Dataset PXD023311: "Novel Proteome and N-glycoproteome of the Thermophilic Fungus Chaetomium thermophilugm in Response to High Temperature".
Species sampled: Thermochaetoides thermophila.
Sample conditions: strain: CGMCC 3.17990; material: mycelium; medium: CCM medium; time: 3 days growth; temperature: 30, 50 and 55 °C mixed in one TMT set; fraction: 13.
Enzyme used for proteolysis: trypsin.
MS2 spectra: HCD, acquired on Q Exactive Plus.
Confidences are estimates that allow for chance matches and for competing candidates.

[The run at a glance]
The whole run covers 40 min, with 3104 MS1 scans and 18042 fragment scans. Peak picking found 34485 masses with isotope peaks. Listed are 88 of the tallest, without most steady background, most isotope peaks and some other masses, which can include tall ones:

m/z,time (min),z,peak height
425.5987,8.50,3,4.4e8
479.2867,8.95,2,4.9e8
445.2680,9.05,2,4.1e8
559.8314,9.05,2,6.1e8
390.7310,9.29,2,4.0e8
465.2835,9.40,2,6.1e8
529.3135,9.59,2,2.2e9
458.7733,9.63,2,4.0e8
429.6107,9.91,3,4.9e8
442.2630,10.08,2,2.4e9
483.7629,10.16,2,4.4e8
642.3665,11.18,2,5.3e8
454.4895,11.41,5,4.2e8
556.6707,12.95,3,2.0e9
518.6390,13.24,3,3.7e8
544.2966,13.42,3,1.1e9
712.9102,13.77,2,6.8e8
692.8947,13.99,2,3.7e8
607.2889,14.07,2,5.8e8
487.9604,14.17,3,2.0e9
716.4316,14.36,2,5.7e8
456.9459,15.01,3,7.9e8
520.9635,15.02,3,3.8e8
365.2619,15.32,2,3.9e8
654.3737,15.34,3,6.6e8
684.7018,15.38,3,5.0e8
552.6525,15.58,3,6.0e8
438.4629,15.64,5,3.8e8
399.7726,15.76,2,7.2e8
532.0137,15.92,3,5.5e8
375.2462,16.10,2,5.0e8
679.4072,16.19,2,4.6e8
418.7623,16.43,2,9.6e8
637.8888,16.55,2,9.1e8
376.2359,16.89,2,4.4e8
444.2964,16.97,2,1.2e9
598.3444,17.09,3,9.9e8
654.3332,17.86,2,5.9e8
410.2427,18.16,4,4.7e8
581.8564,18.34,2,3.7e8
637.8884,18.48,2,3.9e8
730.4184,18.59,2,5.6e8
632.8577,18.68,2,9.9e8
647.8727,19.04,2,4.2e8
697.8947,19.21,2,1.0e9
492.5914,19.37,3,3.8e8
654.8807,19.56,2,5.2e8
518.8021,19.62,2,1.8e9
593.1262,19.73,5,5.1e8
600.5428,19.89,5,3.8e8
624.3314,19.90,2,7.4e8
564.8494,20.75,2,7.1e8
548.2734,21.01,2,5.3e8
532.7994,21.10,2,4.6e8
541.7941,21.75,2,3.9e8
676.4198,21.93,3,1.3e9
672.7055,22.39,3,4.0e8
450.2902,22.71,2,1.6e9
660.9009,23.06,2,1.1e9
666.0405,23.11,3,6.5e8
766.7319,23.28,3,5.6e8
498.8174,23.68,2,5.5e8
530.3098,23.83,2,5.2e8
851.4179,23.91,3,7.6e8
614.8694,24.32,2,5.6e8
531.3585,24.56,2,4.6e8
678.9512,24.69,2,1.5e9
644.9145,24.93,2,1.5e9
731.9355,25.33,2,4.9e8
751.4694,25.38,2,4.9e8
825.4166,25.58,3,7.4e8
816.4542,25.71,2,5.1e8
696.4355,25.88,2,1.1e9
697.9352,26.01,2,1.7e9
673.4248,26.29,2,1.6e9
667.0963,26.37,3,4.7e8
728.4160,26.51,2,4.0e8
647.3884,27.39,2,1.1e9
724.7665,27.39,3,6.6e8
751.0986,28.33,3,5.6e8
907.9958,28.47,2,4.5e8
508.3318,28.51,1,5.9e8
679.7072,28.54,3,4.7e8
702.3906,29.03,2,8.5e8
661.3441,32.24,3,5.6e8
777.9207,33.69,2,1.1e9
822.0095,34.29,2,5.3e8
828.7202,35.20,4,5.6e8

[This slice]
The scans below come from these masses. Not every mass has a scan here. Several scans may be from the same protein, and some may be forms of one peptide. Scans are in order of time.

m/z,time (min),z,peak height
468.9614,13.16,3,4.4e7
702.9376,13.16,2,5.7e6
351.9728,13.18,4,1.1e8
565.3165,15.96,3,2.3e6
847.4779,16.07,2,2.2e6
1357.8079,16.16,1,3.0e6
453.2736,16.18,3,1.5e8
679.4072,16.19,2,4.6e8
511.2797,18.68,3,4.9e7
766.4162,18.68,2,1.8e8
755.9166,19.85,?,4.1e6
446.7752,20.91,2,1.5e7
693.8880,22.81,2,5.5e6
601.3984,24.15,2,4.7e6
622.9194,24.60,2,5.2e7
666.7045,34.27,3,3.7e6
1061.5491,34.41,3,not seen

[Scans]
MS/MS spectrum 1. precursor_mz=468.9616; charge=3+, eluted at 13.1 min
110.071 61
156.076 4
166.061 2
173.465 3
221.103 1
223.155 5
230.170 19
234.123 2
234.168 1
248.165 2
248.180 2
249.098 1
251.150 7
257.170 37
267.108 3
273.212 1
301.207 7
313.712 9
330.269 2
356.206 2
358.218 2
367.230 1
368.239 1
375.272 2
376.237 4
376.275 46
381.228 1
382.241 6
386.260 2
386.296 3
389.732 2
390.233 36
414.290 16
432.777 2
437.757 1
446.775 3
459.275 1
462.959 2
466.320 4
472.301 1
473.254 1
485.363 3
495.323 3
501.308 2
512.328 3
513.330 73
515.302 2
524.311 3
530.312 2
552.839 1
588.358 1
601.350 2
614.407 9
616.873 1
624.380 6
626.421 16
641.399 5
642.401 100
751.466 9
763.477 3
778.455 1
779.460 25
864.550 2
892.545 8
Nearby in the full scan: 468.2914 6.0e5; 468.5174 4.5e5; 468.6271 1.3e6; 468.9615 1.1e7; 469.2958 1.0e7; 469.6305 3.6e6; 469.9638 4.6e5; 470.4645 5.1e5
Proposed peptide: [TMT6plex]-AIVEHLHK[TMT6plex] (99%)
Source protein: Uncharacterized protein (CTHT_0029880, G0S8H3, Chaetomium thermophilum)
Annotated peaks: 110.07 (H immonium) | 223.16 (internal HL-CO) | 230.17 (cleaved tag) | 249.10 (internal EH-H2O) | 251.15 (internal HL) | 257.17 (y2^2) | 267.11 (internal EH) | 273.21 (a1) | 301.21 (b1) | 313.71 (y3^2) | 376.28 (y1) | 381.23 (b5-H2O^2) | 382.24 (y4^2) | 386.30 (a2) | 390.23 (b5^2) | 414.29 (b2) | 437.76 (y5-H2O^2) | 446.78 (b6^2) | 462.96 (prec-H2O^3) | 485.36 (a3) | 495.32 (y2-H2O) | 513.33 (y2) | 515.30 (b7^2) | 552.84 (y7^2) | 614.41 (a4) | 626.42 (y3) | 642.40 (b4) | 751.47 (a5) | 763.48 (y4) | 779.46 (b5) | 864.55 (a6) | 892.55 (b6)

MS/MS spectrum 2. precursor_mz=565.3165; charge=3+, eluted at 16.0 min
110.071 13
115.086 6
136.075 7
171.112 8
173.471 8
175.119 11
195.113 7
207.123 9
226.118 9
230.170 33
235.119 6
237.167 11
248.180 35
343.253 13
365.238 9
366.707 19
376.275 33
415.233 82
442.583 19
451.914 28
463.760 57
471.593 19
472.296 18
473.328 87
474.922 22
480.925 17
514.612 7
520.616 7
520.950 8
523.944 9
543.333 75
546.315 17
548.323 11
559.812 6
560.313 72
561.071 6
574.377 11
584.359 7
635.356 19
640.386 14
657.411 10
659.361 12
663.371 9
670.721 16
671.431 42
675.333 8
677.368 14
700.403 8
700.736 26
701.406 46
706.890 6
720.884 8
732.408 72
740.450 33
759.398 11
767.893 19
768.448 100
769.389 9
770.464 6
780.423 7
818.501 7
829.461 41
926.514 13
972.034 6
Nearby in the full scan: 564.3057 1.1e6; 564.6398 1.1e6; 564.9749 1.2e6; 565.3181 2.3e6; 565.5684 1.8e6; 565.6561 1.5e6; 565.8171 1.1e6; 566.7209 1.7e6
Proposed peptide: [TMT6plex]-LEAPQPPPSGDK[TMT6plex] (90%)
Source protein: Uncharacterized protein (CTHT_0041650, G0SAB2, Chaetomium thermophilum)
Annotated peaks: 195.11 (internal PP) | 226.12 (internal PQ) | 230.17 (cleaved tag) | 343.25 (b1) | 366.71 (y5^2) | 376.28 (y1) | 415.23 (y6^2) | 463.76 (y7^2) | 472.30 (b2) | 543.33 (b3) | 548.32 (y3) | 635.36 (y4) | 640.39 (b4) | 732.41 (y5) | 740.45 (a5) | 768.45 (b5) | 829.46 (y6) | 926.51 (y7)

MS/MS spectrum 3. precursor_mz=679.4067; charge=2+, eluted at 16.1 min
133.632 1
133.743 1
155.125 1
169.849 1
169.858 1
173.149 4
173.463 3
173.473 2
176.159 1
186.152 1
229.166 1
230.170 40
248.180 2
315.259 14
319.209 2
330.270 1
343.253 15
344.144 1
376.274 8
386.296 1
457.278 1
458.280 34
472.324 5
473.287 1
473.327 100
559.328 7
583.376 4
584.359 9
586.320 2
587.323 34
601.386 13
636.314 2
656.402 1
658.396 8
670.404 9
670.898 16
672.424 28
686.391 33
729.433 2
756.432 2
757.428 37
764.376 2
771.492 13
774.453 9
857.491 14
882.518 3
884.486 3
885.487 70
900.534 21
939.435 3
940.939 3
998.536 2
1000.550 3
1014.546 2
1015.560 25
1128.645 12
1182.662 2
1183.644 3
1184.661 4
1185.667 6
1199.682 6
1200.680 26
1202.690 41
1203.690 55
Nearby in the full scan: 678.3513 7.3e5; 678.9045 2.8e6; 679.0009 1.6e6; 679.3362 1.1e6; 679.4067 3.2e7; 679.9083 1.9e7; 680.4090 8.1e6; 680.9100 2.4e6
Proposed peptide: [TMT6plex]-IDEVAQPK[TMT6plex] (99%)
Source protein: 60S ribosomal protein L6 (CTHT_0009640, G0S0D6, Chaetomium thermophilum)
Annotated peaks: 230.17 (cleaved tag) | 315.26 (a1) | 343.25 (b1) | 344.14 (internal DEV) | 376.27 (y1) | 458.28 (b2) | 473.33 (y2) | 559.33 (a3) | 583.38 (y3-H2O) | 584.36 (y3-NH3) | 587.32 (b3) | 601.39 (y3) | 658.40 (a4) | 670.40 (prec-H2O^2) | 670.90 (prec-NH3^2) | 672.42 (y4) | 686.39 (b4) | 729.43 (a5) | 757.43 (b5) | 771.49 (y5) | 857.49 (a6) | 882.52 (y6-H2O) | 885.49 (b6) | 900.53 (y6) | 998.54 (y7-NH3) | 1015.56 (y7)

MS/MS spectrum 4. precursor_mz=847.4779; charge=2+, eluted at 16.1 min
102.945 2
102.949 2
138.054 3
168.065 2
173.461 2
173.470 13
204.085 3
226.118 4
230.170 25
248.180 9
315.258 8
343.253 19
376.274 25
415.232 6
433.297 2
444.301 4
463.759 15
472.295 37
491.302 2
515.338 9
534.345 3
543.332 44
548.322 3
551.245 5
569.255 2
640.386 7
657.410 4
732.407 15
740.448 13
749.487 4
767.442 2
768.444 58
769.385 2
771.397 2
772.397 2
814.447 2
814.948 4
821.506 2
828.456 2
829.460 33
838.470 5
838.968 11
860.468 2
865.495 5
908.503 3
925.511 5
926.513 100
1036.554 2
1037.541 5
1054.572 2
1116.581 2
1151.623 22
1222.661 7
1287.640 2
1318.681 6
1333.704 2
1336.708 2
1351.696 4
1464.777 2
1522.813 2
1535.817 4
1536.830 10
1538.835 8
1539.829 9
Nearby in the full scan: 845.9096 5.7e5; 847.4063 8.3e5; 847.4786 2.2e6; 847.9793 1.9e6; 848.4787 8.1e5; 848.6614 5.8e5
The same neutral mass as scan 2, in a different charge state and at about the same time. Shared peaks include scan 2's b5, y1, y3, y5, y6, y6^2, y7 and y7^2.
Proposed peptide: [TMT6plex]-LEAPQPPPSGDK[TMT6plex] (99%)
Source protein: Uncharacterized protein (CTHT_0041650, G0SAB2, Chaetomium thermophilum)
Annotated peaks: 226.12 (internal PQ) | 230.17 (cleaved tag) | 315.26 (a1) | 343.25 (b1) | 376.27 (y1) | 415.23 (y6^2) | 444.30 (a2) | 463.76 (y7^2) | 472.30 (b2) | 491.30 (y2) | 515.34 (a3) | 543.33 (b3) | 548.32 (y3) | 551.25 (internal PPPSGD) | 640.39 (b4) | 732.41 (y5) | 740.45 (a5) | 768.44 (b5) | 829.46 (y6) | 838.47 (prec-H2O^2) | 838.97 (prec-NH3^2) | 865.50 (b6) | 908.50 (y7-H2O) | 926.51 (y7) | 1036.55 (y8-H2O) | 1037.54 (y8-NH3) | 1054.57 (y8) | 1151.62 (y9) | 1222.66 (y10) | 1318.68 (b11) | 1351.70 (y11)

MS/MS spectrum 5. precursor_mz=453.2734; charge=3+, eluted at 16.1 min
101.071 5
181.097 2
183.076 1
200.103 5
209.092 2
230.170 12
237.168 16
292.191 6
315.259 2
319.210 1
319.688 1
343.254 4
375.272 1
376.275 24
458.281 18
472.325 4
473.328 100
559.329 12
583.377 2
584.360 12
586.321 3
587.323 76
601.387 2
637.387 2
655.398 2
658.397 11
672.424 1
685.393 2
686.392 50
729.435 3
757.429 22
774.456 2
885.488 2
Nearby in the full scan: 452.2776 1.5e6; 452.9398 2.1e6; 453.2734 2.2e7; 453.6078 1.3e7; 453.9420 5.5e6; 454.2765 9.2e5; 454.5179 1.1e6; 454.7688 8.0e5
Same neutral mass as scan 3, at another charge and at about the same time. Shared peaks include that scan's b3, b4, b5, b6, y1, y2, y3 and y4.
Proposed peptide: [TMT6plex]-IDEVAQPK[TMT6plex] (99%)
Source protein: 60S ribosomal protein L6 (CTHT_0009640, G0S0D6, Chaetomium thermophilum)
Annotated peaks: 101.07 (Q immonium) | 200.10 (internal AQ) | 230.17 (cleaved tag) | 237.17 (y2^2) | 315.26 (a1) | 343.25 (b1) | 376.28 (y1) | 458.28 (b2) | 473.33 (y2) | 559.33 (a3) | 583.38 (y3-H2O) | 584.36 (y3-NH3) | 587.32 (b3) | 601.39 (y3) | 655.40 (y4-NH3) | 658.40 (a4) | 672.42 (y4) | 686.39 (b4) | 729.44 (a5) | 757.43 (b5) | 885.49 (b6)

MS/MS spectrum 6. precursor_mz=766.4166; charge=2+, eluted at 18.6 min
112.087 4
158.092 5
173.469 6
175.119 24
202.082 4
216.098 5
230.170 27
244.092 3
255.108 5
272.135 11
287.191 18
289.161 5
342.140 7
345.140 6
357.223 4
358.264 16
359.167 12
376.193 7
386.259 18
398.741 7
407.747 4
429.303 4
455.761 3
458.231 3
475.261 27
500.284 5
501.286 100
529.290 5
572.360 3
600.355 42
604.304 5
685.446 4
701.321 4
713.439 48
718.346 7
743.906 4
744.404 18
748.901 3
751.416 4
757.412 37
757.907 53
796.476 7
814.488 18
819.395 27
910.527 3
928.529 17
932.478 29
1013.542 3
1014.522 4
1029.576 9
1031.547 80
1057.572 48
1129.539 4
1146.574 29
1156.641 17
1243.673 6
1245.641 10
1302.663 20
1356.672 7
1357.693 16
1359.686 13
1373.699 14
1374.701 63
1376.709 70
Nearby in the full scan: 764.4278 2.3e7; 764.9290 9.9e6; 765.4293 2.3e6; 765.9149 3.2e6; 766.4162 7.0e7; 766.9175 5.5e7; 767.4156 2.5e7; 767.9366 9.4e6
Proposed peptide: [TMT6plex]-GVDVITNEVSNR (99%)
Source protein: Uncharacterized protein (CTHT_0029880, G0S8H3, Chaetomium thermophilum)
Annotated peaks: 112.09 (R-NH3 immonium) | 158.09 (y1-NH3) | 175.12 (y1) | 202.08 (internal SN) | 216.10 (internal TN) | 230.17 (cleaved tag) | 244.09 (internal NE) | 272.14 (y2-NH3) | 287.19 (b1) | 289.16 (y2) | 345.14 (internal TNE) | 358.26 (a2) | 359.17 (y3-NH3) | 376.19 (y3) | 386.26 (b2) | 458.23 (y4-NH3) | 475.26 (y4) | 501.29 (b3) | 572.36 (a4) | 600.36 (b4) | 604.30 (y5) | 685.45 (a5) | 701.32 (y6-NH3) | 713.44 (b5) | 718.35 (y6) | 757.41 (prec-H2O^2) | 757.91 (prec-NH3^2) | 796.48 (b6-H2O) | 814.49 (b6) | 819.40 (y7) | 910.53 (b7-H2O) | 928.53 (b7) | 932.48 (y8) | 1013.54 (y9-H2O) | 1014.52 (y9-NH3) | 1029.58 (a8) | 1031.55 (y9) | 1057.57 (b8) | 1129.54 (y10-NH3) | 1146.57 (y10) | 1156.64 (b9) | 1243.67 (b10) | 1245.64 (y11)

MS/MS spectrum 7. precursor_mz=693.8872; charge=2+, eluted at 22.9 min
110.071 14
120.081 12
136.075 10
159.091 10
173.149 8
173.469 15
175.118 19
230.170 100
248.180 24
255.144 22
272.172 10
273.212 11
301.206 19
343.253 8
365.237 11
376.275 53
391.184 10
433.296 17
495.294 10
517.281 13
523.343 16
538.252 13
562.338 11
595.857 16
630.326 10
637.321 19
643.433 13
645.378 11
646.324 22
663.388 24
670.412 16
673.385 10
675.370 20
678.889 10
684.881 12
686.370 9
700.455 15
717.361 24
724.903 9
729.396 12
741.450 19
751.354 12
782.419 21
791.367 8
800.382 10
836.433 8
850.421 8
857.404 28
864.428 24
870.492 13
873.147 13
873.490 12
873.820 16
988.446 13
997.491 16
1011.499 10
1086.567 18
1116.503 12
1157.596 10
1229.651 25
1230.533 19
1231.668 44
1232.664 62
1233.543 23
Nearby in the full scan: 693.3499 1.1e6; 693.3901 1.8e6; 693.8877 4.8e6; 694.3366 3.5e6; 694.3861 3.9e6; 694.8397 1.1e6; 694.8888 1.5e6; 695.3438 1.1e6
Proposed peptide: [TMT6plex]-ASEEAFFK[TMT6plex] (99%)
Source protein: 60S ribosomal protein L6 (CTHT_0009640, G0S0D6, Chaetomium thermophilum)
Annotated peaks: 120.08 (F immonium) | 230.17 (cleaved tag) | 273.21 (a1) | 301.21 (b1) | 376.28 (y1) | 517.28 (b3) | 523.34 (y2) | 646.32 (b4) | 670.41 (y3) | 684.88 (prec-H2O^2) | 717.36 (b5) | 741.45 (y4) | 836.43 (a6) | 864.43 (b6) | 870.49 (y5) | 1011.50 (b7) | 1086.57 (y7)

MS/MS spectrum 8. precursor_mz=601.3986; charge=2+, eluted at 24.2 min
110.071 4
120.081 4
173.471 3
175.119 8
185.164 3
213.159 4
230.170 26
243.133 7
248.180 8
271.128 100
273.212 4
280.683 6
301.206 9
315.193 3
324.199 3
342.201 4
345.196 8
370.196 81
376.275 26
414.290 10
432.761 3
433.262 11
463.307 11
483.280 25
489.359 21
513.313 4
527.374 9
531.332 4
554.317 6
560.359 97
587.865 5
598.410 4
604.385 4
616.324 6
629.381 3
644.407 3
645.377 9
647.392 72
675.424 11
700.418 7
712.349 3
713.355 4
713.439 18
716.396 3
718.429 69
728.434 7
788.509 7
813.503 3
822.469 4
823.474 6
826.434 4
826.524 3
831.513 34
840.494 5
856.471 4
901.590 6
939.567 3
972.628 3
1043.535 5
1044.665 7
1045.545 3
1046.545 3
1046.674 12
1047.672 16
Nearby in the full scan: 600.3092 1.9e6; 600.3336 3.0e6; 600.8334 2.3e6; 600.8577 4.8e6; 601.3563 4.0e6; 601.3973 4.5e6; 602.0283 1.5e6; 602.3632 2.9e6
Proposed peptide: [TMT6plex]-ALIAN[Deamidated]IK[TMT6plex] (99%)
Source protein: 60S ribosomal protein L6 (CTHT_0009640, G0S0D6, Chaetomium thermophilum)
Annotated peaks: 230.17 (cleaved tag) | 273.21 (a1) | 301.21 (b1) | 376.28 (y1) | 414.29 (b2) | 489.36 (y2) | 527.37 (b3) | 598.41 (b4) | 604.39 (y3) | 675.42 (y4) | 713.44 (b5) | 788.51 (y5) | 826.52 (b6) | 901.59 (y6)

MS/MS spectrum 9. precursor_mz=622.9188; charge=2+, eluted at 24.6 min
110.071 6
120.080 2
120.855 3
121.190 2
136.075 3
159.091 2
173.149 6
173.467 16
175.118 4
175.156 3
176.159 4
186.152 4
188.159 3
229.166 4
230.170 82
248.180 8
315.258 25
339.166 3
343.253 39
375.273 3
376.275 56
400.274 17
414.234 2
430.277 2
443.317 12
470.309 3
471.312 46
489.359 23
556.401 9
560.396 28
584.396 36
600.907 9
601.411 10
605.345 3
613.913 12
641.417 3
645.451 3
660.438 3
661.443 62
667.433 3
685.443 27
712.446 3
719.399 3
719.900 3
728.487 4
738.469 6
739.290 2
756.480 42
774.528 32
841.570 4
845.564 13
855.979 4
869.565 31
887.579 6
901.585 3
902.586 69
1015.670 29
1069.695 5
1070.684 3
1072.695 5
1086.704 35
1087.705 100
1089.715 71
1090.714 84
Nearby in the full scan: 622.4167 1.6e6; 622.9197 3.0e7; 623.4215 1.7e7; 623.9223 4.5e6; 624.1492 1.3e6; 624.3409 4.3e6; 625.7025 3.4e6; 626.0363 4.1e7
Proposed peptide: [TMT6plex]-LGAITAIK[TMT6plex] (99%)
Source protein: Uncharacterized protein (CTHT_0041650, G0SAB2, Chaetomium thermophilum)
Annotated peaks: 230.17 (cleaved tag) | 315.26 (a1) | 343.25 (b1) | 376.28 (y1) | 400.27 (b2) | 443.32 (a3) | 471.31 (b3) | 489.36 (y2) | 556.40 (a4) | 560.40 (y3) | 584.40 (b4) | 613.91 (prec-H2O^2) | 661.44 (y4) | 667.43 (b5-H2O) | 685.44 (b5) | 728.49 (a6) | 738.47 (b6-H2O) | 756.48 (b6) | 774.53 (y5) | 841.57 (a7) | 845.56 (y6) | 869.57 (b7) | 902.59 (y7)

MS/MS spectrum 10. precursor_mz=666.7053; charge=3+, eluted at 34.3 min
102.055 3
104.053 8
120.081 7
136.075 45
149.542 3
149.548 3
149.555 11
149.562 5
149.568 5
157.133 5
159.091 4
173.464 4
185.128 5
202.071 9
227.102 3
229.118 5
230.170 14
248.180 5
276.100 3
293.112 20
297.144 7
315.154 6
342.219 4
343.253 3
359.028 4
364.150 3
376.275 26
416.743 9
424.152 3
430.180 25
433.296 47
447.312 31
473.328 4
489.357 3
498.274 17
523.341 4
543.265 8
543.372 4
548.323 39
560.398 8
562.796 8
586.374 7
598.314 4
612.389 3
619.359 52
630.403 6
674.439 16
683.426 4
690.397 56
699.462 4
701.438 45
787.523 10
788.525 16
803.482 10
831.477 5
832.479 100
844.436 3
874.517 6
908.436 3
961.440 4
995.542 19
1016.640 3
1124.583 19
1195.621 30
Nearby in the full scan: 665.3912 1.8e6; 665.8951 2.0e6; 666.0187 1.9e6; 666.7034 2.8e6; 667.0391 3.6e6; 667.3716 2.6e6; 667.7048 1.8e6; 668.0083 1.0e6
Proposed peptide: [TMT6plex]-LSLSAMYEAIAADGK[TMT6plex] (99%)
Source protein: Uncharacterized protein (CTHT_0032730, G0S596, Chaetomium thermophilum)
Annotated peaks: 102.06 (E immonium) | 104.05 (M immonium) | 136.08 (Y immonium) | 157.13 (internal AI-CO) | 185.13 (internal AI) | 230.17 (cleaved tag) | 293.11 (internal YE) | 343.25 (b1) | 364.15 (internal YEA) | 376.28 (y1) | 424.15 (internal MYE) | 433.30 (y2) | 543.37 (b3) | 548.32 (y3) | 612.39 (b4-H2O) | 619.36 (y4) | 630.40 (b4) | 683.43 (b5-H2O) | 690.40 (y5) | 701.44 (b5) | 803.48 (y6) | 832.48 (b6) | 874.52 (y7) | 995.54 (b7) | 1124.58 (b8) | 1195.62 (b9)

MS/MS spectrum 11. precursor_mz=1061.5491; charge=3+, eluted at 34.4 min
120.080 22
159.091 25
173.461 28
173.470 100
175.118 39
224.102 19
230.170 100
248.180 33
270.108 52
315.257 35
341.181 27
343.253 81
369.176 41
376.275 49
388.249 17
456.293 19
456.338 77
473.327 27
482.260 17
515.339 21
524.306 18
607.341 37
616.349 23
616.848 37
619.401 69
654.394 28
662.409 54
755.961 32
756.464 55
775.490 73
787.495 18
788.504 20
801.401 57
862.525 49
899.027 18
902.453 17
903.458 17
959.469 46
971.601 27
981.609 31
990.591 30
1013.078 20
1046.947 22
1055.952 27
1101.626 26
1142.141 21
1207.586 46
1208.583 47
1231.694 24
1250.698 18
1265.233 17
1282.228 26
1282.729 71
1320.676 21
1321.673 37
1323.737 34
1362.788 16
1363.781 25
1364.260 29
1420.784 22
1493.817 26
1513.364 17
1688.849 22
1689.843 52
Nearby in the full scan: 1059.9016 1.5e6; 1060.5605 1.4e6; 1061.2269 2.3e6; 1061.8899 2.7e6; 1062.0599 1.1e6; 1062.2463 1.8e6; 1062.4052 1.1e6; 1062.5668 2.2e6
Proposed peptide: [TMT6plex]-TIAFLSQGTTLMPGDVIFTGTPQGVGMGR as its M+1 isotope (90%)
Source protein: Fumarylacetoacetase-like C-terminal domain-containing protein (CTHT_0057330, G0SCI3, Chaetomium thermophilum)
Annotated peaks: 120.08 (F immonium) | 175.12 (y1) | 230.17 (cleaved tag) | 270.11 (internal PGD) | 369.18 (internal PGDV) | 482.26 (internal PGDVI) | 515.34 (b3) | 662.41 (b4) | 775.49 (b5) | 801.40 (y8) | 862.53 (b6) | 902.45 (y9) | 903.46 (y9+i) | 959.47 (y10) | 990.59 (b7) | 1207.59 (y12) | 1208.58 (y12+i) | 1231.69 (b10-H2O) | 1320.68 (y13) | 1321.67 (y13+i) | 1362.79 (b11) | 1363.78 (b11+i) | 1493.82 (b12) | 1688.85 (y17) | 1689.84 (y17+i)

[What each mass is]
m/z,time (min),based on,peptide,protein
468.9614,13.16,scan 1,[TMT6plex]-AIVEHLHK[TMT6plex],Uncharacterized protein (G0S8H3)
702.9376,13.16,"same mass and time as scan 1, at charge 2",[TMT6plex]-AIVEHLHK[TMT6plex],Uncharacterized protein (G0S8H3)
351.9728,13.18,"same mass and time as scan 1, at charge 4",[TMT6plex]-AIVEHLHK[TMT6plex],Uncharacterized protein (G0S8H3)
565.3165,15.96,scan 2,[TMT6plex]-LEAPQPPPSGDK[TMT6plex],Uncharacterized protein (G0SAB2)
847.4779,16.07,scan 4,[TMT6plex]-LEAPQPPPSGDK[TMT6plex],Uncharacterized protein (G0SAB2)
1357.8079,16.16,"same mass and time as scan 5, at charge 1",[TMT6plex]-IDEVAQPK[TMT6plex],60S ribosomal protein L6 (G0S0D6)
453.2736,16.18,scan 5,[TMT6plex]-IDEVAQPK[TMT6plex],60S ribosomal protein L6 (G0S0D6)
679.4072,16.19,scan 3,[TMT6plex]-IDEVAQPK[TMT6plex],60S ribosomal protein L6 (G0S0D6)
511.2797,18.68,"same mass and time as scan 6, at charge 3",[TMT6plex]-GVDVITNEVSNR,Uncharacterized protein (G0S8H3)
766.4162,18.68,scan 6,[TMT6plex]-GVDVITNEVSNR,Uncharacterized protein (G0S8H3)
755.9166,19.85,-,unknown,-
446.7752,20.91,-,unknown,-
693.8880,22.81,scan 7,[TMT6plex]-ASEEAFFK[TMT6plex],60S ribosomal protein L6 (G0S0D6)
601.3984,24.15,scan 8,[TMT6plex]-ALIAN[Deamidated]IK[TMT6plex],60S ribosomal protein L6 (G0S0D6)
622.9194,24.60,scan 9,[TMT6plex]-LGAITAIK[TMT6plex],Uncharacterized protein (G0SAB2)
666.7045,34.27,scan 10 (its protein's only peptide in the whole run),[TMT6plex]-LSLSAMYEAIAADGK[TMT6plex],Uncharacterized protein (G0S596) (rests on one peptide)
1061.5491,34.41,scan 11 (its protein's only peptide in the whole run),[TMT6plex]-TIAFLSQGTTLMPGDVIFTGTPQGVGMGR as its M+1 isotope,Fumarylacetoacetase-like C-terminal domain-containing protein (G0SCI3) (rests on one peptide)

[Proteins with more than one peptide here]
- Scans 1 and 6: 2 peptides of Uncharacterized protein (CTHT_0029880, G0S8H3, Chaetomium thermophilum). These scans cover residues 22-33 and 238-245 of its 757 residues.
- Scans 2, 4 and 9: 2 peptides of Uncharacterized protein (CTHT_0041650, G0SAB2, Chaetomium thermophilum). These scans cover residues 46-53 and 140-151 of its 154 residues.
- Scans 3, 5, 7 and 8: 3 peptides of 60S ribosomal protein L6 (CTHT_0009640, G0S0D6, Chaetomium thermophilum). These scans cover residues 119-126, 137-144 and 168-174 of its 200 residues.